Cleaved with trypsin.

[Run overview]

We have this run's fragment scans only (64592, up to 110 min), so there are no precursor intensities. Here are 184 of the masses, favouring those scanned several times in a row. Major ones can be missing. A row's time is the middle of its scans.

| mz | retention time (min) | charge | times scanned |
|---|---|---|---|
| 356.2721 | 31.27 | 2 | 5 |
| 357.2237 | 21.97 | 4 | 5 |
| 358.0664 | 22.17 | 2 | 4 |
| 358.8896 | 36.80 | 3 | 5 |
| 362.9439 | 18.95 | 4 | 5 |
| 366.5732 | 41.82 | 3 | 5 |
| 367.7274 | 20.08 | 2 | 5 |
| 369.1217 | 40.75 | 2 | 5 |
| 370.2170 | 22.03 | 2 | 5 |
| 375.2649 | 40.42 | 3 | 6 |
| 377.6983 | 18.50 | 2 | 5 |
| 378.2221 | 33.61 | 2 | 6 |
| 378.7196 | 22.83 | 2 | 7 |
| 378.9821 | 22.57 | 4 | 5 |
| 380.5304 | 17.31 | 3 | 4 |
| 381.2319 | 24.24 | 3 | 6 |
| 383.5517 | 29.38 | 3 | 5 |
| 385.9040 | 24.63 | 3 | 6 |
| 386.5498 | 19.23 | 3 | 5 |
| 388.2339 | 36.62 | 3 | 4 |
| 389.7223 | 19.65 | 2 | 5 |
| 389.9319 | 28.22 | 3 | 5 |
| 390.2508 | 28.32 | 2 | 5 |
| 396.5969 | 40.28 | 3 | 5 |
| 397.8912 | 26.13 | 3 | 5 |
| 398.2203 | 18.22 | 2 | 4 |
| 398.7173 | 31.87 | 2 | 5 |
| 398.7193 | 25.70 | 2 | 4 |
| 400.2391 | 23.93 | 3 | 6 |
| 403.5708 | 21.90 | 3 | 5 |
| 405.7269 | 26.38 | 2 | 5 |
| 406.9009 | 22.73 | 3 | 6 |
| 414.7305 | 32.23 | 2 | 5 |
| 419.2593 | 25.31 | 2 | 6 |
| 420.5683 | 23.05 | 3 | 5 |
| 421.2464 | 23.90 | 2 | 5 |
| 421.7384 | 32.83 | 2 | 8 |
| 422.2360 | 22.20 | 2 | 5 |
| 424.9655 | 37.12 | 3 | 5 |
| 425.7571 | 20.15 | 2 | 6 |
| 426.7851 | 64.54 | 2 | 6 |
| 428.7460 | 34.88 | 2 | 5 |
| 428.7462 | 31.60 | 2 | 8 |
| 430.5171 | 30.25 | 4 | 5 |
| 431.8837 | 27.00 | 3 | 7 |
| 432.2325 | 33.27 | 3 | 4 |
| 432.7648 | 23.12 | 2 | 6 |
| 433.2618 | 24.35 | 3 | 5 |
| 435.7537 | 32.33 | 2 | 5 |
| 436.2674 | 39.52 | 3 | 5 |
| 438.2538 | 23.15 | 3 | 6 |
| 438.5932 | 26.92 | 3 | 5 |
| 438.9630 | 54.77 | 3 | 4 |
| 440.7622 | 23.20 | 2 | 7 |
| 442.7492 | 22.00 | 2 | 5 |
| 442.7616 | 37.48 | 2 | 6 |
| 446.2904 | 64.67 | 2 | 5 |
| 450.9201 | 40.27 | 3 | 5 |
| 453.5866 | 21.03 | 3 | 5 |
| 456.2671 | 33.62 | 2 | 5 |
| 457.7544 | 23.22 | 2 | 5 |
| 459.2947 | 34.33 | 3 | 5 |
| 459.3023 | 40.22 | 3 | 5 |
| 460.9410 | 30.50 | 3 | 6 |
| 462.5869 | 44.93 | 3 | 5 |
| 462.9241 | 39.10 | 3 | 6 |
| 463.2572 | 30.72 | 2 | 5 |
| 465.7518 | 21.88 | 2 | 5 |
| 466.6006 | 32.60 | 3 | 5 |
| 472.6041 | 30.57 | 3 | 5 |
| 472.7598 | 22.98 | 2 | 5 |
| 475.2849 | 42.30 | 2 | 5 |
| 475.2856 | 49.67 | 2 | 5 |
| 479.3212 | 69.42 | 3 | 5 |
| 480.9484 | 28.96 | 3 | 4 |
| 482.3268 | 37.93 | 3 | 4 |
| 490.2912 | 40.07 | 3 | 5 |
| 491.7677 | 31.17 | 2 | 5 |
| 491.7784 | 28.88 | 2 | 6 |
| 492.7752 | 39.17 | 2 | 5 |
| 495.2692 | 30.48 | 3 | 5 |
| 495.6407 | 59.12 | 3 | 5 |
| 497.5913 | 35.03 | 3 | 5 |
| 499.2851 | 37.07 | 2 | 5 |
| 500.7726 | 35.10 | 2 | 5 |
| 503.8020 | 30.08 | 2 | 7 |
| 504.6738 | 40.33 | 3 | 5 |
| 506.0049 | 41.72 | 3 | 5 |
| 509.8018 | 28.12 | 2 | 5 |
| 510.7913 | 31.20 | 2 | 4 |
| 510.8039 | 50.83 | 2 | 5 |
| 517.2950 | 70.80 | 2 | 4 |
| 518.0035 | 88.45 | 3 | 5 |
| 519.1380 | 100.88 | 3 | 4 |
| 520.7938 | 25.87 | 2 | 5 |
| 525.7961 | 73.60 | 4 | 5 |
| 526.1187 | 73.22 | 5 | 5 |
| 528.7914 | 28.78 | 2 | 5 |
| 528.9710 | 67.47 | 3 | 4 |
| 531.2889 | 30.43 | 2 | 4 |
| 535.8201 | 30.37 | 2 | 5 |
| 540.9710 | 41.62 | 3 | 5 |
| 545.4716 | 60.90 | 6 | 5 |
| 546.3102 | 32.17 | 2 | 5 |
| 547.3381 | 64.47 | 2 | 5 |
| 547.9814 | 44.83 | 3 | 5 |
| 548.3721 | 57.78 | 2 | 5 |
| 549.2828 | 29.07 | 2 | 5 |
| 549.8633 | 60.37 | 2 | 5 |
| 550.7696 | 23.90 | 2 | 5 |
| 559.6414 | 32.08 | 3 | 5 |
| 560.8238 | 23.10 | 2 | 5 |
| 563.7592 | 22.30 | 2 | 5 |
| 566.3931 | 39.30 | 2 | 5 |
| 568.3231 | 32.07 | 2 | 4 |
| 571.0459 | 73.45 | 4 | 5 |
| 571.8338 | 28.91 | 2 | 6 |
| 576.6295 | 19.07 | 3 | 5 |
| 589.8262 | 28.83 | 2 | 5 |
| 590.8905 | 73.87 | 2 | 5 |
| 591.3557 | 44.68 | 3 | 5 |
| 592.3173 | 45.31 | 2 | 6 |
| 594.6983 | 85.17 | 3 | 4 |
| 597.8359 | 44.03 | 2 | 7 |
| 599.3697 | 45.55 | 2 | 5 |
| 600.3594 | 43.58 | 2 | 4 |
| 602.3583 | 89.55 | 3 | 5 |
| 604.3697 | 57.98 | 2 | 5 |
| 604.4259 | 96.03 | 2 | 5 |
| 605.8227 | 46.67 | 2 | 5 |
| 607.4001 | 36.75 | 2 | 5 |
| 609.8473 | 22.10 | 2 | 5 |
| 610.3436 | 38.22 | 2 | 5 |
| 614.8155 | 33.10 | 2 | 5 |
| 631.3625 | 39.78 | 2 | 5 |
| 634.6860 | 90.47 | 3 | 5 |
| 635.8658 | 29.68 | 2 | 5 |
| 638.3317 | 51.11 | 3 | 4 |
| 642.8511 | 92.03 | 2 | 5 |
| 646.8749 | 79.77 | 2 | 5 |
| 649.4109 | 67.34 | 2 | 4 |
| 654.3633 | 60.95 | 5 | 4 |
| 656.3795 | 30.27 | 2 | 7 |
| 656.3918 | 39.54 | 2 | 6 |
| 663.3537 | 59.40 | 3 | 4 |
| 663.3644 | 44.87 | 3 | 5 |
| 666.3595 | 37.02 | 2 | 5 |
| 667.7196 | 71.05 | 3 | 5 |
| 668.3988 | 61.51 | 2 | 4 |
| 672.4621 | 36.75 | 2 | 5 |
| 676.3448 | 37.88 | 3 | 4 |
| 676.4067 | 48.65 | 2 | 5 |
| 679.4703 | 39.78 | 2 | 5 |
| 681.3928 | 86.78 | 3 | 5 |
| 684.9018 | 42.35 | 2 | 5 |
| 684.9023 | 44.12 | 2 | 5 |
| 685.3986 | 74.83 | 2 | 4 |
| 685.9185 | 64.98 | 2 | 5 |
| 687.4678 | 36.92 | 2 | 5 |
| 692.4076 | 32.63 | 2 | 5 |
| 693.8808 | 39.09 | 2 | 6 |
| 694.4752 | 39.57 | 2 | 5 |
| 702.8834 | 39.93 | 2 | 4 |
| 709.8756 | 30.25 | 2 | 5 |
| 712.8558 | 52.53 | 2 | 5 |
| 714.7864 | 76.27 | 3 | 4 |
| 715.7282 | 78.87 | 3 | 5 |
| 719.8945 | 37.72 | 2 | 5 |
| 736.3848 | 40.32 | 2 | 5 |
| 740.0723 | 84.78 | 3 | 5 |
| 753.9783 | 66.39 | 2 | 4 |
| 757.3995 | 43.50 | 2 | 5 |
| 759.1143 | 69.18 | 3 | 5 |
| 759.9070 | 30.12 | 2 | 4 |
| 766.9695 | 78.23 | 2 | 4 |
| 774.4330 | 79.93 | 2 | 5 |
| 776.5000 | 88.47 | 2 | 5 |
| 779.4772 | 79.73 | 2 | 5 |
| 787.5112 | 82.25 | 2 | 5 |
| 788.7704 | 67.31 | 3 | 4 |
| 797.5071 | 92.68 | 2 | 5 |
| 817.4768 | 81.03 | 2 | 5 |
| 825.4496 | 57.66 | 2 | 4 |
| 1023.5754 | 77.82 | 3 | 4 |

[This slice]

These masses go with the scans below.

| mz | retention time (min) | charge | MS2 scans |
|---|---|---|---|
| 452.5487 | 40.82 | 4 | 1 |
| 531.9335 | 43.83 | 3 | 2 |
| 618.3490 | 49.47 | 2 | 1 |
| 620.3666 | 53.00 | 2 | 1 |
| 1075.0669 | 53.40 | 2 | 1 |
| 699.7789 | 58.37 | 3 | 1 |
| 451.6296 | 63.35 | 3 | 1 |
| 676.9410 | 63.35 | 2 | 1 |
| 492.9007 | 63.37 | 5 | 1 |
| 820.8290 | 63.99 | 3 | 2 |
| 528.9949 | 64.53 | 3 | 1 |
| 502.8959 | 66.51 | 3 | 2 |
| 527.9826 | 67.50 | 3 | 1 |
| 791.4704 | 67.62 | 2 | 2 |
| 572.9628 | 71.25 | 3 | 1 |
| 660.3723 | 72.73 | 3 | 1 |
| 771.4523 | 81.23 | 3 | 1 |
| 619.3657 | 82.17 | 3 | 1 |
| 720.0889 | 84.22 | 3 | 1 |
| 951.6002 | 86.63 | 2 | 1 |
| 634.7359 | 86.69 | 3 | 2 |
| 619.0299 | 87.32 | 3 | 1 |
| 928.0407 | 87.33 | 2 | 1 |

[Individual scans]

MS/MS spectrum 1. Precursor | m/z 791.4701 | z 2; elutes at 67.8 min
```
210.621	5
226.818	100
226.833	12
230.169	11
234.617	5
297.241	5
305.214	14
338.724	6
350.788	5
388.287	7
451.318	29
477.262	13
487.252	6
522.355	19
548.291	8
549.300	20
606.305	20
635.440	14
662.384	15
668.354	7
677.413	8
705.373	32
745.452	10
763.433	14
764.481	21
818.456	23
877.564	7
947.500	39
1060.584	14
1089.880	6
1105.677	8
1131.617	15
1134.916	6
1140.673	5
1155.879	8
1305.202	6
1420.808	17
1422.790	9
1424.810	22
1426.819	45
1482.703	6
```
Assignment: (+304.21)-GDEVIELAK(+304.21)
Assignment confidence: very strong
Lower-ranked matches: nothing close
Peak labels: 451.32 (y(1)), 522.36 (y(2)), 635.44 (y(3)), 764.48 (y(4)), 877.56 (y(5)), 1105.68 (y(7)), 477.26 (b(2)), 606.31 (b(3)), 705.37 (b(4)), 818.46 (b(5)), 947.50 (b(6)), 1060.58 (b(7)), 1131.62 (b(8)), 305.21 (cleaved tag)

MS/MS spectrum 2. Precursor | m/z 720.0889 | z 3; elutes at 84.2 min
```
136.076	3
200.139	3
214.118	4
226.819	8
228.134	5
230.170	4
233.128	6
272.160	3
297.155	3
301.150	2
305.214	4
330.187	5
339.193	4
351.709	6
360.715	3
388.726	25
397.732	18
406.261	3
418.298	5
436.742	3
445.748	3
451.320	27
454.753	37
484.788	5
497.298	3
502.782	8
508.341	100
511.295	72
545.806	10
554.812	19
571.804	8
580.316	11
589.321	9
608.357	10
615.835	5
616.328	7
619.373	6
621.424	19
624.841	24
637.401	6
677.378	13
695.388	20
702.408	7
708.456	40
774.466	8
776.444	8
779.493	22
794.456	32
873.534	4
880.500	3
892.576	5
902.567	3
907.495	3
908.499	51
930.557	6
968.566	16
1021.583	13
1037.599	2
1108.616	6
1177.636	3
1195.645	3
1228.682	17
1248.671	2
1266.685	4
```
Assignment: (+304.21)-TTTSVNLSSALASLGK(+304.21)
Assignment confidence: very strong
Lower-ranked matches: nothing close
Peak labels: 451.32 (y(1)), 508.34 (y(2)), 621.42 (y(3)), 708.46 (y(4)), 779.49 (y(5)), 892.58 (y(6)), 406.26 (b(1)), 608.36 (b(3)), 695.39 (b(4)), 794.46 (b(5)), 908.50 (b(6)), 1021.58 (b(7)), 1108.62 (b(8)), 1195.65 (b(9)), 1266.69 (b(10)), 677.38 (b(4)-H2O), 776.44 (b(5)-H2O), 1177.64 (b(9)-H2O), 1248.67 (b(10)-H2O), 880.50 (a(6)), 200.14 (internal NL-CO), 214.12 (internal VN), 228.13 (internal NL), 272.16 (internal SAL), 301.15 (internal SVN), 305.21 (cleaved tag)

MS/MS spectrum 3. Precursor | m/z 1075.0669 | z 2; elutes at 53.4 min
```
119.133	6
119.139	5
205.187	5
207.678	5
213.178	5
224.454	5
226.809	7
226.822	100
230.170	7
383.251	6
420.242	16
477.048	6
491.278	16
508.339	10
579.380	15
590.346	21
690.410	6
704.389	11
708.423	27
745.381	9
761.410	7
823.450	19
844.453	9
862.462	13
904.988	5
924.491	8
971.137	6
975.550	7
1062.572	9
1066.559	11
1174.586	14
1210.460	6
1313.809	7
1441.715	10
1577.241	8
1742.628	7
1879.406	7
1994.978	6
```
Assignment: (+304.21)-DAVNGTISYTN(+0.98)EAGK(+304.21)
Assignment confidence: very strong
Lower-ranked matches: nothing close
Peak labels: 508.34 (y(2)), 579.38 (y(3)), 708.42 (y(4)), 823.45 (y(5)), 924.49 (y(6)), 1174.59 (y(8)), 420.24 (b(1)), 491.28 (b(2)), 590.35 (b(3)), 704.39 (b(4)), 761.41 (b(5)), 862.46 (b(6)), 975.55 (b(7)), 1062.57 (b(8)), 1441.72 (b(11)), 690.41 (y(4)-H2O), 844.45 (b(6)-H2O), 1066.56 (p-NH3++)

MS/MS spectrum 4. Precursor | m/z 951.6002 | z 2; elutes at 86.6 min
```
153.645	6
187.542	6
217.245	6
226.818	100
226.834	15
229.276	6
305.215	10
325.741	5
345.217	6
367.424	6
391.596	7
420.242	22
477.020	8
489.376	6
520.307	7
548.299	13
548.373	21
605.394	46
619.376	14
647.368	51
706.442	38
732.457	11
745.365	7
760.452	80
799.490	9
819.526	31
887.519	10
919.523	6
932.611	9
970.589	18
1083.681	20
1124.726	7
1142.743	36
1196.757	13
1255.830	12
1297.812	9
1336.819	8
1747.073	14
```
Assignment: (+304.21)-DQVLPLILTGPK(+304.21)
Assignment confidence: very strong
Lower-ranked matches: nothing close
Peak labels: 548.37 (y(2)), 605.39 (y(3)), 706.44 (y(4)), 819.53 (y(5)), 932.61 (y(6)), 1142.74 (y(8)), 1255.83 (y(9)), 420.24 (b(1)), 548.30 (b(2)), 647.37 (b(3)), 760.45 (b(4)), 970.59 (b(6)), 1083.68 (b(7)), 1196.76 (b(8)), 1297.81 (b(9)), 1124.73 (y(8)-H2O), 1336.82 (b(10)-H2O), 520.31 (a(2)), 619.38 (a(3)), 732.46 (a(4)), 305.22 (cleaved tag)

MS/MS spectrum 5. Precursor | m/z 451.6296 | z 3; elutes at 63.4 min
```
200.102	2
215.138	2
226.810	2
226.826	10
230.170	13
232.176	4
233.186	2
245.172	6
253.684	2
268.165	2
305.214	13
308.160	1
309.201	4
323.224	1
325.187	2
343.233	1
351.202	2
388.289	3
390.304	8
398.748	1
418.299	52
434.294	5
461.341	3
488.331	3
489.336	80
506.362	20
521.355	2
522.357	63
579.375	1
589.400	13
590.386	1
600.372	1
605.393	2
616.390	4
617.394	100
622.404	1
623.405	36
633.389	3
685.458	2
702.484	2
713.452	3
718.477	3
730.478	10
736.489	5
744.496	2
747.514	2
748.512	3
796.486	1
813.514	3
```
Assignment: (+304.21)-LAQLTAK(+304.21)
Assignment confidence: very strong
Lower-ranked matches: nothing close
Peak labels: 522.36 (y(2)), 623.41 (y(3)), 736.49 (y(4)), 418.30 (b(1)), 489.34 (b(2)), 617.39 (b(3)), 730.48 (b(4)), 434.29 (y(1)-NH3), 605.39 (y(3)-H2O), 718.48 (y(4)-H2O), 600.37 (b(3)-NH3), 713.45 (b(4)-NH3), 813.51 (b(5)-H2O), 390.30 (a(1)), 461.34 (a(2)), 589.40 (a(3)), 702.48 (a(4)), 200.10 (internal AQ), 215.14 (internal LT), 305.21 (cleaved tag)

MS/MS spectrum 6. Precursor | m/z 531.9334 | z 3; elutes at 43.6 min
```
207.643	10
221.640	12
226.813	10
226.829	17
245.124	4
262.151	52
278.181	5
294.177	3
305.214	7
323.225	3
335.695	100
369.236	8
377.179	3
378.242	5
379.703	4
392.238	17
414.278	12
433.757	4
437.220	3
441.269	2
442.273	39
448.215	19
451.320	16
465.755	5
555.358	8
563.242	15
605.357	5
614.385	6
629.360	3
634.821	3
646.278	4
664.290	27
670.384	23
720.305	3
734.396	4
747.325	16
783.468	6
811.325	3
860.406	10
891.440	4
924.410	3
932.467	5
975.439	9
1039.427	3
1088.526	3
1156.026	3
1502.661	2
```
Assignment: (+304.21)-HLDLM(+15.99)TDADSR
Assignment confidence: very strong
Lower-ranked matches: nothing close
Peak labels: 262.15 (y(2)), 377.18 (y(3)), 448.22 (y(4)), 563.24 (y(5)), 664.29 (y(6)), 811.33 (y(7)), 924.41 (y(8)), 1039.43 (y(9)), 442.27 (b(1)), 221.64 (b(1)++), 555.36 (b(2)), 278.18 (b(2)++), 670.38 (b(3)), 335.70 (b(3)++), 783.47 (b(4)), 392.24 (b(4)++), 465.76 (b(5)++), 245.12 (y(2)-NH3), 646.28 (y(6)-H2O), 747.33 (y(7)-CH4SO), 860.41 (y(8)-CH4SO), 975.44 (y(9)-CH4SO), 1088.53 (y(10)-CH4SO), 414.28 (a(1)), 305.21 (cleaved tag)

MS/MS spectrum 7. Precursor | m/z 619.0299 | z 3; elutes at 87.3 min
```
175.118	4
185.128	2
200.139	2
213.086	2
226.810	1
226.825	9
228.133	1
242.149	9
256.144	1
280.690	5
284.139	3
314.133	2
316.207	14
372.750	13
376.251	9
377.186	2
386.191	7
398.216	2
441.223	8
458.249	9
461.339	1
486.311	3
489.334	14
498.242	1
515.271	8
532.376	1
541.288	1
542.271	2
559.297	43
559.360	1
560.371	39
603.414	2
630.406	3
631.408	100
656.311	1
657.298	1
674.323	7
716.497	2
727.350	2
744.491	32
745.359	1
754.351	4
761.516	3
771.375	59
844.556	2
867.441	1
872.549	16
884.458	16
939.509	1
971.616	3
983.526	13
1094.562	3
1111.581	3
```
Assignment: (+304.21)-AIAALQVLPDTPWR
Assignment confidence: very strong
Lower-ranked matches: nothing close
Peak labels: 175.12 (y(1)), 458.25 (y(3)), 559.30 (y(4)), 674.32 (y(5)), 771.38 (y(6)), 386.19 (y(6)++), 884.46 (y(7)), 983.53 (y(8)), 1111.58 (y(9)), 376.25 (b(1)), 489.33 (b(2)), 560.37 (b(3)), 631.41 (b(4)), 744.49 (b(5)), 872.55 (b(6)), 971.62 (b(7)), 441.22 (y(3)-NH3), 541.29 (y(4)-H2O), 542.27 (y(4)-NH3), 656.31 (y(5)-H2O), 657.30 (y(5)-NH3), 754.35 (y(6)-NH3), 377.19 (y(6)-H2O++), 1094.56 (y(9)-NH3), 461.34 (a(2)), 532.38 (a(3)), 603.41 (a(4)), 716.50 (a(5)), 844.56 (a(6)), 185.13 (internal IA), 200.14 (internal QV-CO), 213.09 (internal PD), 228.13 (internal QV), 242.15 (internal LQ), 256.14 (internal PW-CO), 284.14 (internal PW), 314.13 (internal PDT)

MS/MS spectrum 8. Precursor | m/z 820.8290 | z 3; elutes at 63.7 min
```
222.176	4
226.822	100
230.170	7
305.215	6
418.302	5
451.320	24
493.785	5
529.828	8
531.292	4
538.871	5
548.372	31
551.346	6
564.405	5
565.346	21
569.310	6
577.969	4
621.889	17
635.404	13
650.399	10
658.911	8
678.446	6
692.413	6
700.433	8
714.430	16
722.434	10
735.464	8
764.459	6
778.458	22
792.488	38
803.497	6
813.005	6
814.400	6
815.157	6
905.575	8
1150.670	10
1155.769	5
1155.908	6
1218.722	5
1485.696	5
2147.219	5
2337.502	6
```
Assignment: (+304.21)-K(+304.21)ASYAIGQQIGGNLK(+304.21)
Assignment confidence: very strong
Lower-ranked matches: nothing close
Peak labels: 451.32 (y(1)), 564.41 (y(2)), 678.45 (y(3)), 735.46 (y(4)), 792.49 (y(5)), 905.58 (y(6)), 1218.72 (y(9)), 529.83 (b(4)++), 565.35 (b(5)++), 621.89 (b(6)++), 650.40 (b(7)++), 714.43 (b(8)++), 778.46 (b(9)++), 815.16 (p-NH3+++), 305.22 (cleaved tag)

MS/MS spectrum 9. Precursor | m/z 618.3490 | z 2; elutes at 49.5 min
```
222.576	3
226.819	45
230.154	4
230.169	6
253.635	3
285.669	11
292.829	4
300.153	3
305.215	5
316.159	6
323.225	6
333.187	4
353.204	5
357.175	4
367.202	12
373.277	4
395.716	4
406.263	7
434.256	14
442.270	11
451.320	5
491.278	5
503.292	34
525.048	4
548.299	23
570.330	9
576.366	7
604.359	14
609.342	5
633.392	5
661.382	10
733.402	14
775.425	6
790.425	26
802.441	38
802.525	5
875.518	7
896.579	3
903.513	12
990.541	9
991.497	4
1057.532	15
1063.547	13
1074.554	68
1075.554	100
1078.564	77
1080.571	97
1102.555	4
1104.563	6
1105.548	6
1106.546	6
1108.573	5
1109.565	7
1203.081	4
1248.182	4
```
Assignment: (+304.21)-EGLEGISAR
Assignment confidence: very strong
Lower-ranked matches: nothing close
Peak labels: 333.19 (y(3)), 503.29 (y(5)), 802.44 (y(8)), 434.26 (b(1)), 491.28 (b(2)), 604.36 (b(3)), 733.40 (b(4)), 790.43 (b(5)), 903.51 (b(6)), 990.54 (b(7)), 316.16 (y(3)-NH3), 406.26 (a(1)), 576.37 (a(3)), 875.52 (a(6)), 609.34 (p-H2O++), 300.15 (internal GLE), 357.18 (internal GLEG), 305.22 (cleaved tag)

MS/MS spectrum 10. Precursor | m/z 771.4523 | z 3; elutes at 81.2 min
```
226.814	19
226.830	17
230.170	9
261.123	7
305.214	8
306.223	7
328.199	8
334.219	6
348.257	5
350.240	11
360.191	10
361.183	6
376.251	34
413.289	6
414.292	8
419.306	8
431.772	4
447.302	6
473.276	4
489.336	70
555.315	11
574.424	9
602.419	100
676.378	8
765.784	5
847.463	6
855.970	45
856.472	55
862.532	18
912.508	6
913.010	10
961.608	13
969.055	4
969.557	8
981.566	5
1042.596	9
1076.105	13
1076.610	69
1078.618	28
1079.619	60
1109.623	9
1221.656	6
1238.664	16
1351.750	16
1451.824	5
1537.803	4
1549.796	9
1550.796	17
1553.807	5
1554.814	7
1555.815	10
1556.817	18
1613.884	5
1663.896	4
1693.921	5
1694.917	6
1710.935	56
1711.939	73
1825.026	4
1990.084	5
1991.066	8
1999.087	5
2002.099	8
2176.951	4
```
Assignment: (+304.21)-ALIPYVIEQTSK(+304.21)GER
Assignment confidence: very strong
Lower-ranked matches: nothing close
Peak labels: 361.18 (y(3)), 981.57 (y(6)), 1109.62 (y(7)), 555.32 (y(7)++), 1238.66 (y(8)), 1351.75 (y(9)), 676.38 (y(9)++), 1613.88 (y(11)), 1710.94 (y(12)), 855.97 (y(12)++), 912.51 (y(13)++), 969.06 (y(14)++), 376.25 (b(1)), 489.34 (b(2)), 602.42 (b(3)), 862.53 (b(5)), 961.61 (b(6)), 1693.92 (y(12)-NH3), 847.46 (y(12)-NH3++), 348.26 (a(1)), 574.42 (a(3)), 765.78 (p-NH3+++), 261.12 (internal PY), 360.19 (internal PYV), 473.28 (internal IPYV), 305.21 (cleaved tag), 856.47 (y(12)++ M+1), 913.01 (y(13)++ M+1), 969.56 (y(14)++ M+1), 1694.92 (y(12)-NH3 M+1), 1711.94 (y(12) M+1)

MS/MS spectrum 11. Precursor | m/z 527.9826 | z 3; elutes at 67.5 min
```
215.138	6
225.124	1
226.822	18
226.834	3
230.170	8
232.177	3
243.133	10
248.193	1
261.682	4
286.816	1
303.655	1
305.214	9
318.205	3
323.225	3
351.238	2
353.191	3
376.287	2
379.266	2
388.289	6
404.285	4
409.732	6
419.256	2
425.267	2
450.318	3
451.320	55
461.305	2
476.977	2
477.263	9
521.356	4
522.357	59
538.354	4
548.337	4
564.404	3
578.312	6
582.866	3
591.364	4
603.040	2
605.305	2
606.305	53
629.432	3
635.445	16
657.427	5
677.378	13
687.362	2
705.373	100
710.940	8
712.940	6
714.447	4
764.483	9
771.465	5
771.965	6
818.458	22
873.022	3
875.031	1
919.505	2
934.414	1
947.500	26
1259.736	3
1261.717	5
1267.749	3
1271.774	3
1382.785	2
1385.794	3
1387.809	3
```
Same neutral mass as scan 1, at another charge and at about the same time. Recurring here: scan 1's b(3), b(4), b(5), b(6), y(1), y(2), y(3) and y(4).
Assignment: (+304.21)-GDEVIELAK(+304.21)
Assignment confidence: very strong
Lower-ranked matches: nothing close
Peak labels: 451.32 (y(1)), 522.36 (y(2)), 261.68 (y(2)++), 635.45 (y(3)), 764.48 (y(4)), 477.26 (b(2)), 606.31 (b(3)), 705.37 (b(4)), 818.46 (b(5)), 947.50 (b(6)), 687.36 (b(4)-H2O), 578.31 (a(3)), 677.38 (a(4)), 919.51 (a(6)), 215.14 (internal IE-CO), 225.12 (internal IE-H2O), 243.13 (internal IE), 305.21 (cleaved tag)

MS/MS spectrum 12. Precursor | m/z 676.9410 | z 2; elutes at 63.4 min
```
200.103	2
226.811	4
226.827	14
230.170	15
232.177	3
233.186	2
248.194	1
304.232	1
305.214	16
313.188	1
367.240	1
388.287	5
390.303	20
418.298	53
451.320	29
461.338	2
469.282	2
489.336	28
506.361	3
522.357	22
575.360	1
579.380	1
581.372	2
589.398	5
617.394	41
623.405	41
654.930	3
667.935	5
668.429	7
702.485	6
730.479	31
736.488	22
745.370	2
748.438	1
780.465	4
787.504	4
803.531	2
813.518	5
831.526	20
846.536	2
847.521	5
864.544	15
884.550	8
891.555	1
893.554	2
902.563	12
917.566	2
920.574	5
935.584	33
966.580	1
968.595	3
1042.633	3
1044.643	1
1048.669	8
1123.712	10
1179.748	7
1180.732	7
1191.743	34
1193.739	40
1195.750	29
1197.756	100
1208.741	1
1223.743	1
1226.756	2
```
Same neutral mass as scan 5, at another charge and at about the same time. Shared peaks include that scan's b(1), b(2), b(3), b(4), y(2), y(3) and y(4).
Assignment: (+304.21)-LAQLTAK(+304.21)
Assignment confidence: very strong
Lower-ranked matches: nothing close
Peak labels: 451.32 (y(1)), 522.36 (y(2)), 623.41 (y(3)), 736.49 (y(4)), 864.54 (y(5)), 935.58 (y(6)), 418.30 (b(1)), 489.34 (b(2)), 617.39 (b(3)), 730.48 (b(4)), 831.53 (b(5)), 902.56 (b(6)), 846.54 (y(5)-H2O), 847.52 (y(5)-NH3), 917.57 (y(6)-H2O), 813.52 (b(5)-H2O), 884.55 (b(6)-H2O), 390.30 (a(1)), 461.34 (a(2)), 589.40 (a(3)), 702.49 (a(4)), 803.53 (a(5)), 667.94 (p-H2O++), 668.43 (p-NH3++), 200.10 (internal AQ), 313.19 (internal AQL), 305.21 (cleaved tag)

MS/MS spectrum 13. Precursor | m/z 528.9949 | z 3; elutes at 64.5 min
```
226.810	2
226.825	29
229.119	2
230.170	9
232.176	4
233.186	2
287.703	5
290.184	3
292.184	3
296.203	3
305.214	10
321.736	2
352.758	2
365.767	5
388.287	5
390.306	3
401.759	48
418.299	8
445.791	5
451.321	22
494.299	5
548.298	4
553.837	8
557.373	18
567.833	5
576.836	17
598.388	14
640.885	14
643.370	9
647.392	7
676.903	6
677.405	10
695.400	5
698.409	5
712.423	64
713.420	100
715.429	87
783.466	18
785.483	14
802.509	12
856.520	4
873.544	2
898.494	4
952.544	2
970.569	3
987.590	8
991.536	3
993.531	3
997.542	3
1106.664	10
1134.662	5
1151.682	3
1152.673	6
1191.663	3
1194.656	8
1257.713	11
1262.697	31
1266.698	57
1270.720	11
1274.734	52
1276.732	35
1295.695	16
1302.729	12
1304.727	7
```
Assignment: (+304.21)-LRIDANFK(+304.21)
Assignment confidence: very strong
Lower-ranked matches: nothing close
Peak labels: 451.32 (y(1)), 598.39 (y(2)), 783.47 (y(4)), 898.49 (y(5)), 418.30 (b(1)), 287.70 (b(2)++), 802.51 (b(4)), 401.76 (b(4)++), 873.54 (b(5)), 987.59 (b(6)), 494.30 (b(6)++), 1134.66 (b(7)), 567.83 (b(7)++), 695.40 (y(3)-NH3), 557.37 (b(2)-NH3), 785.48 (b(4)-NH3), 856.52 (b(5)-NH3), 970.57 (b(6)-NH3), 390.31 (a(1)), 1106.66 (a(7)), 305.21 (cleaved tag)

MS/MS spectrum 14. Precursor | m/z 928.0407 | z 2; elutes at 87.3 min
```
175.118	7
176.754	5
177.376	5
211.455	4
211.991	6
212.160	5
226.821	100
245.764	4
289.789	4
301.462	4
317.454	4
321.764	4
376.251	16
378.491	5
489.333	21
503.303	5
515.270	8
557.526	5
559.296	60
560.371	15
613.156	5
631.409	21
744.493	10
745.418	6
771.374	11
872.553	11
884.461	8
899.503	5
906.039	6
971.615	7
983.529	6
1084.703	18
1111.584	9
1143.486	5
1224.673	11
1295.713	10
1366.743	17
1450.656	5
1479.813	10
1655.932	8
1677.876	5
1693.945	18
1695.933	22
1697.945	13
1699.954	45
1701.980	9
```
The same neutral mass as scan 7, at another charge and at about the same time. Recurring here: scan 7's b(6), b(7), y(1), y(4), y(6), y(7), y(8) and y(9).
Assignment: (+304.21)-AIAALQVLPDTPWR
Assignment confidence: very strong
Lower-ranked matches: nothing close
Peak labels: 175.12 (y(1)), 559.30 (y(4)), 771.37 (y(6)), 884.46 (y(7)), 983.53 (y(8)), 1111.58 (y(9)), 1224.67 (y(10)), 1295.71 (y(11)), 1366.74 (y(12)), 1479.81 (y(13)), 376.25 (b(1)), 489.33 (b(2)), 560.37 (b(3)), 631.41 (b(4)), 744.49 (b(5)), 872.55 (b(6)), 971.62 (b(7)), 1084.70 (b(8))

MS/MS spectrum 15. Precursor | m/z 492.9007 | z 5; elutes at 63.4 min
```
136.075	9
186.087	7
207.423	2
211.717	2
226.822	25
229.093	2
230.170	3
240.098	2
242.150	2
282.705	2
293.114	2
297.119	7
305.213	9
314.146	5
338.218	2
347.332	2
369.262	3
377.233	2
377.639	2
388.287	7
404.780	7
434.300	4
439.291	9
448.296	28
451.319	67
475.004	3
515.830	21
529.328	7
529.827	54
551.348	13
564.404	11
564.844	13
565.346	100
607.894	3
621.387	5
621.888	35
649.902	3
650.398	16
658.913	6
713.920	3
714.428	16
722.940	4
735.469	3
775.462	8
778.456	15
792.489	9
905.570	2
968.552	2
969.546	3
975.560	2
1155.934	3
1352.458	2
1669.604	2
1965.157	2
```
Same neutral mass as scan 8, in a different charge state and at about the same time. Shared peaks include that scan's b(7)++, b(8)++, b(9)++, y(1), y(2), y(4), y(5) and y(6).
Assignment: (+304.21)-K(+304.21)ASYAIGQQIGGNLK(+304.21)
Assignment confidence: very strong
Lower-ranked matches: nothing close
Peak labels: 451.32 (y(1)), 564.40 (y(2)), 282.71 (y(2)++), 735.47 (y(4)), 792.49 (y(5)), 905.57 (y(6)), 369.26 (b(1)++), 404.78 (b(2)++), 448.30 (b(3)++), 529.83 (b(4)++), 565.35 (b(5)++), 621.89 (b(6)++), 650.40 (b(7)++), 714.43 (b(8)++), 778.46 (b(9)++), 775.46 (y(5)-NH3), 439.29 (b(3)-H2O++), 186.09 (internal GQ), 229.09 (internal GGN), 242.15 (internal QI), 314.15 (internal GQQ), 136.08 (imm Y), 305.21 (cleaved tag)

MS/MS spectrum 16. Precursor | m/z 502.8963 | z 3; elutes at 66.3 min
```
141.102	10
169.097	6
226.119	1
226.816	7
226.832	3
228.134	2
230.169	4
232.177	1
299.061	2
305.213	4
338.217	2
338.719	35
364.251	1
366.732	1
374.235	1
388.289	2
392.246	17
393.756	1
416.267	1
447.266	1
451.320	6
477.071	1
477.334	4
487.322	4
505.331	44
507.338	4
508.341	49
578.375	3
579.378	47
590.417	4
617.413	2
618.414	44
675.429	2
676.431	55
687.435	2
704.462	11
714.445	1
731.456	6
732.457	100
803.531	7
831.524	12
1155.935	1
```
Assignment: none found
Part of the spectrum fits: (+304.21)-SLLNVPAGK(+304.21), 3+, precursor 502.99. Ions: 451.32 (y(1)), 505.33 (b(2)), 508.34 (y(2)), 579.38 (y(3)), 618.41 (b(3)), 676.43 (y(4)), 732.46 (b(4)), 831.52 (b(5))

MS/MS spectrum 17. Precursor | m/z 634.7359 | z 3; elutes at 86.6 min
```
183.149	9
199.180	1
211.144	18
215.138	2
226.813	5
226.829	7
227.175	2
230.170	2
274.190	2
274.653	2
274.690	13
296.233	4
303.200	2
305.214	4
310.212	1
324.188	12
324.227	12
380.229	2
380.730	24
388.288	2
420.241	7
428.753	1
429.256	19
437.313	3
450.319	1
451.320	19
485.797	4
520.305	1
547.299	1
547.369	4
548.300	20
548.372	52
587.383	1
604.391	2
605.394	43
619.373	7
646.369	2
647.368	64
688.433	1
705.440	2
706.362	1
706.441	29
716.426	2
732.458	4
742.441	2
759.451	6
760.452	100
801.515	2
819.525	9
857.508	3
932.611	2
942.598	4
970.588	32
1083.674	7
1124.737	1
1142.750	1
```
Same neutral mass as scan 4, in a different charge state and at about the same time. Recurring here: that scan's b(6), b(7), y(2), y(3), y(4), y(5), y(6) and y(8).
Assignment: (+304.21)-DQVLPLILTGPK(+304.21)
Assignment confidence: very strong
Lower-ranked matches: nothing close
Peak labels: 451.32 (y(1)), 548.37 (y(2)), 274.69 (y(2)++), 605.39 (y(3)), 303.20 (y(3)++), 706.44 (y(4)), 819.53 (y(5)), 932.61 (y(6)), 1142.75 (y(8)), 420.24 (b(1)), 548.30 (b(2)), 647.37 (b(3)), 760.45 (b(4)), 857.51 (b(5)), 970.59 (b(6)), 1083.67 (b(7)), 587.38 (y(3)-H2O), 688.43 (y(4)-H2O), 801.52 (y(5)-H2O), 1124.74 (y(8)-H2O), 742.44 (b(4)-H2O), 520.31 (a(2)), 619.37 (a(3)), 732.46 (a(4)), 942.60 (a(6)), 183.15 (internal LP-CO), 199.18 (internal LI-CO), 211.14 (internal LP), 215.14 (internal LT), 227.18 (internal LI), 310.21 (internal VLP), 324.23 (internal LPL), 437.31 (internal LPLI), 305.21 (cleaved tag)

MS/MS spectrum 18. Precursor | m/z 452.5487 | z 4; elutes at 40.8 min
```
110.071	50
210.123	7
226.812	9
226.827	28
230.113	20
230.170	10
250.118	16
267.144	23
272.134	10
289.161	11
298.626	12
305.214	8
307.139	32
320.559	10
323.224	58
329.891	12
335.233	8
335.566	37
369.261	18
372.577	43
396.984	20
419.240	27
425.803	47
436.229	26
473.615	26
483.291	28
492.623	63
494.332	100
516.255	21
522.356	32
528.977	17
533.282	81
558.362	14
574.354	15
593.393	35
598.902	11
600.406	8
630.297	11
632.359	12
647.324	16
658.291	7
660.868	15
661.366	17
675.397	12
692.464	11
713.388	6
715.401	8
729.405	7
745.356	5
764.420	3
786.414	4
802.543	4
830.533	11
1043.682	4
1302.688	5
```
Assignment: (+304.21)-K(+304.21)IHQVAAK(+304.21)
Assignment confidence: very strong
Lower-ranked matches: nothing close
Peak labels: 522.36 (y(2)), 593.39 (y(3)), 692.46 (y(4)), 369.26 (b(1)++), 425.80 (b(2)++), 494.33 (b(3)++), 329.89 (b(3)+++), 558.36 (b(4)++), 372.58 (b(4)+++), 436.23 (internal HQVA), 110.07 (imm H), 305.21 (cleaved tag)

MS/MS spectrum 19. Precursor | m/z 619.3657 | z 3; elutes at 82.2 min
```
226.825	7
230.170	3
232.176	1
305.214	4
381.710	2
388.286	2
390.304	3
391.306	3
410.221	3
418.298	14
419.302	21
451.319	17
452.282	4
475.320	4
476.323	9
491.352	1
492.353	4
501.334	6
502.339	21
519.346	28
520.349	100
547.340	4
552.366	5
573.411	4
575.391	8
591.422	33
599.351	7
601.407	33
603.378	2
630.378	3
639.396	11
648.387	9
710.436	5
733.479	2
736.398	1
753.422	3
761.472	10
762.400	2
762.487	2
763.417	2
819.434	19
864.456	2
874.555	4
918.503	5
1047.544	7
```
Assignment: (+304.21)-LETLLTQNGMK(+304.21)
Assignment confidence: strong
Lower-ranked matches: nothing close
Peak labels: 451.32 (y(1)), 753.42 (y(4)), 418.30 (b(1)), 547.34 (b(2)), 648.39 (b(3)), 761.47 (b(4)), 874.56 (b(5)), 736.40 (y(4)-NH3), 864.46 (y(5)-NH3), 630.38 (b(3)-H2O), 390.30 (a(1)), 519.35 (a(2)), 733.48 (a(4)), 305.21 (cleaved tag)

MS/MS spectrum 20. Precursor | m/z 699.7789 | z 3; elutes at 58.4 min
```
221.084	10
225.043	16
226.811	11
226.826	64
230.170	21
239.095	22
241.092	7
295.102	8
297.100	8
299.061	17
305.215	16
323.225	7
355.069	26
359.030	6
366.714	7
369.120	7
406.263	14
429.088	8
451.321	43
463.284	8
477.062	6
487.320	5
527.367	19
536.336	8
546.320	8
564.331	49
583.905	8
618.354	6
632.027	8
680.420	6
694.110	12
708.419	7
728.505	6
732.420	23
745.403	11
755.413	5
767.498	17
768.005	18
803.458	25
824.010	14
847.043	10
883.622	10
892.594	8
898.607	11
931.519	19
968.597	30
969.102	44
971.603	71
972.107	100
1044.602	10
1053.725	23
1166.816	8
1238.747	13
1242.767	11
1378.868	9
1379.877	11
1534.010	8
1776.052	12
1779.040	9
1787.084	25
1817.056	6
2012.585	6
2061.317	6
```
Assignment: (+304.21)-TGTPAAQIGLK(+304.21)K(+304.21)
Assignment confidence: very strong
Lower-ranked matches: nothing close
Peak labels: 451.32 (y(1)), 883.62 (y(2)), 1053.73 (y(4)), 527.37 (y(4)++), 1166.82 (y(5)), 583.91 (y(5)++), 1534.01 (y(9)), 767.50 (y(9)++), 406.26 (b(1)), 463.28 (b(2)), 564.33 (b(3)), 732.42 (b(5)), 803.46 (b(6)), 931.52 (b(7)), 1044.60 (b(8)), 824.01 (b(11)++), 546.32 (b(3)-H2O), 536.34 (a(3)), 694.11 (p-NH3+++), 305.22 (cleaved tag), 768.01 (y(9)++ M+1)

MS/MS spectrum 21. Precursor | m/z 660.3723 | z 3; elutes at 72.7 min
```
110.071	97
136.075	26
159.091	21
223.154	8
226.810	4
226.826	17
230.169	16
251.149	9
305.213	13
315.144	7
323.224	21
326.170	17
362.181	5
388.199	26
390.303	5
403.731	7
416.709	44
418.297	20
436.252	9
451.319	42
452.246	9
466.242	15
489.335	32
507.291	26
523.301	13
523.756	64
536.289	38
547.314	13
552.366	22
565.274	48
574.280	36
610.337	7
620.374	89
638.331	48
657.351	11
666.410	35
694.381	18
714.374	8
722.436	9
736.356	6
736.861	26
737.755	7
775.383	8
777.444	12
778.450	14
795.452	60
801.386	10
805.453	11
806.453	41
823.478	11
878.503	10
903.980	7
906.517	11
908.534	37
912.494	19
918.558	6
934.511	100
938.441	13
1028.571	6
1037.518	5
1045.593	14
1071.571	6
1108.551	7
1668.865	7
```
Assignment: (+304.21)-LAMWQHLENTK(+304.21)
Assignment confidence: very strong
Lower-ranked matches: nothing close
Peak labels: 451.32 (y(1)), 552.37 (y(2)), 666.41 (y(3)), 795.45 (y(4)), 908.53 (y(5)), 1045.59 (y(6)), 523.30 (y(6)++), 418.30 (b(1)), 489.34 (b(2)), 620.37 (b(3)), 806.45 (b(4)), 934.51 (b(5)), 1071.57 (b(6)), 536.29 (b(6)++), 657.35 (b(8)++), 714.37 (b(9)++), 777.44 (y(4)-H2O), 1028.57 (y(6)-NH3), 390.30 (a(1)), 906.52 (a(5)), 223.15 (internal HL-CO), 251.15 (internal HL), 315.14 (internal WQ), 110.07 (imm H), 159.09 (imm W), 305.21 (cleaved tag)

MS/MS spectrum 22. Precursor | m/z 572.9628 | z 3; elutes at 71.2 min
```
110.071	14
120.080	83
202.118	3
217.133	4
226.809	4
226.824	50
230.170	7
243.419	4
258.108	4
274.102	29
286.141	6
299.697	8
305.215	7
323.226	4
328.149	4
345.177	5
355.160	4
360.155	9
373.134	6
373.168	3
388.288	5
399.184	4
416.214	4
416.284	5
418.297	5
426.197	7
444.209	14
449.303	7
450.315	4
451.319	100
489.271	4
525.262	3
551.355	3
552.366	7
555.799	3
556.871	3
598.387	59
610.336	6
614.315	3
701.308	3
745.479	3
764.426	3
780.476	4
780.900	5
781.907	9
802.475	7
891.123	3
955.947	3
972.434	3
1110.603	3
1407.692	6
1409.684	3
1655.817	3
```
Assignment: TGDVAVADADGFFK(+304.21)
Assignment confidence: very strong
Lower-ranked matches: nothing close
Peak labels: 451.32 (y(1)), 598.39 (y(2)), 299.70 (y(2)++), 802.48 (y(4)), 274.10 (b(3)), 373.17 (b(4)), 444.21 (b(5)), 614.32 (b(7)), 972.43 (b(11)), 355.16 (b(4)-H2O), 426.20 (b(5)-H2O), 525.26 (b(6)-H2O), 345.18 (a(4)), 416.21 (a(5)), 258.11 (internal ADA), 286.14 (internal DVA), 373.13 (internal ADAD), 120.08 (imm F), 305.22 (cleaved tag)

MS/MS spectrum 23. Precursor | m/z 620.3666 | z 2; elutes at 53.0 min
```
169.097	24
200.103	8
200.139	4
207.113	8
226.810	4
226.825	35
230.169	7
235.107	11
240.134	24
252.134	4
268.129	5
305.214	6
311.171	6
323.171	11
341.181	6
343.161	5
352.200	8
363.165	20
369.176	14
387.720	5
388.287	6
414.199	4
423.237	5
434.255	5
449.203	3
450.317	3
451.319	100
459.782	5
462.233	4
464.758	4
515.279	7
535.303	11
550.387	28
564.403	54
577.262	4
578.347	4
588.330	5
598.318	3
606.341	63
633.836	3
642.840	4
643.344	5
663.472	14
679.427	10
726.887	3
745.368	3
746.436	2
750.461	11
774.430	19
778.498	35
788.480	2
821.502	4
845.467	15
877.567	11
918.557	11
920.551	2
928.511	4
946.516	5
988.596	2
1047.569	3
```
Assignment: YAQVDVIK(+304.21)
Assignment confidence: very strong
Lower-ranked matches: nothing close
Peak labels: 451.32 (y(1)), 564.40 (y(2)), 663.47 (y(3)), 778.50 (y(4)), 877.57 (y(5)), 235.11 (b(2)), 363.17 (b(3)), 462.23 (b(4)), 577.26 (b(5)), 988.60 (y(6)-NH3), 207.11 (a(2)), 343.16 (internal QVD), 414.20 (internal AQVD), 305.21 (cleaved tag)

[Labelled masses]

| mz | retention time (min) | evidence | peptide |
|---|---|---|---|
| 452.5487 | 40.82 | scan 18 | (+304.21)-K(+304.21)IHQVAAK(+304.21) |
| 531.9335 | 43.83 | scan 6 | (+304.21)-HLDLM(+15.99)TDADSR |
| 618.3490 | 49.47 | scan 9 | (+304.21)-EGLEGISAR |
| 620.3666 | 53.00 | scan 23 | YAQVDVIK(+304.21) |
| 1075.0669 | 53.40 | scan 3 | (+304.21)-DAVNGTISYTN(+0.98)EAGK(+304.21) |
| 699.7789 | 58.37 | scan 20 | (+304.21)-TGTPAAQIGLK(+304.21)K(+304.21) |
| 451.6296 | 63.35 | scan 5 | (+304.21)-LAQLTAK(+304.21) |
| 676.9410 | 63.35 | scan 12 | (+304.21)-LAQLTAK(+304.21) |
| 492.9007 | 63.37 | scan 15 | (+304.21)-K(+304.21)ASYAIGQQIGGNLK(+304.21) |
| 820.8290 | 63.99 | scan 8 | (+304.21)-K(+304.21)ASYAIGQQIGGNLK(+304.21) |
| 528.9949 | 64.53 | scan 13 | (+304.21)-LRIDANFK(+304.21) |
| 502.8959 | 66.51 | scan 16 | no label |
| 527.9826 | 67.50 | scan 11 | (+304.21)-GDEVIELAK(+304.21) |
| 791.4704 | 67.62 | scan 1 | (+304.21)-GDEVIELAK(+304.21) |
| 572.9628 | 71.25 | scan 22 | TGDVAVADADGFFK(+304.21) |
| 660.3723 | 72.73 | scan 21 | (+304.21)-LAMWQHLENTK(+304.21) |
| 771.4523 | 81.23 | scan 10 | (+304.21)-ALIPYVIEQTSK(+304.21)GER |
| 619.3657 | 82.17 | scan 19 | (+304.21)-LETLLTQNGMK(+304.21) |
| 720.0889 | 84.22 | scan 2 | (+304.21)-TTTSVNLSSALASLGK(+304.21) |
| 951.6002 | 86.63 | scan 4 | (+304.21)-DQVLPLILTGPK(+304.21) |
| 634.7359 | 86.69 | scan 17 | (+304.21)-DQVLPLILTGPK(+304.21) |
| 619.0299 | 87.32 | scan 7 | (+304.21)-AIAALQVLPDTPWR |
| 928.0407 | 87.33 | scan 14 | (+304.21)-AIAALQVLPDTPWR |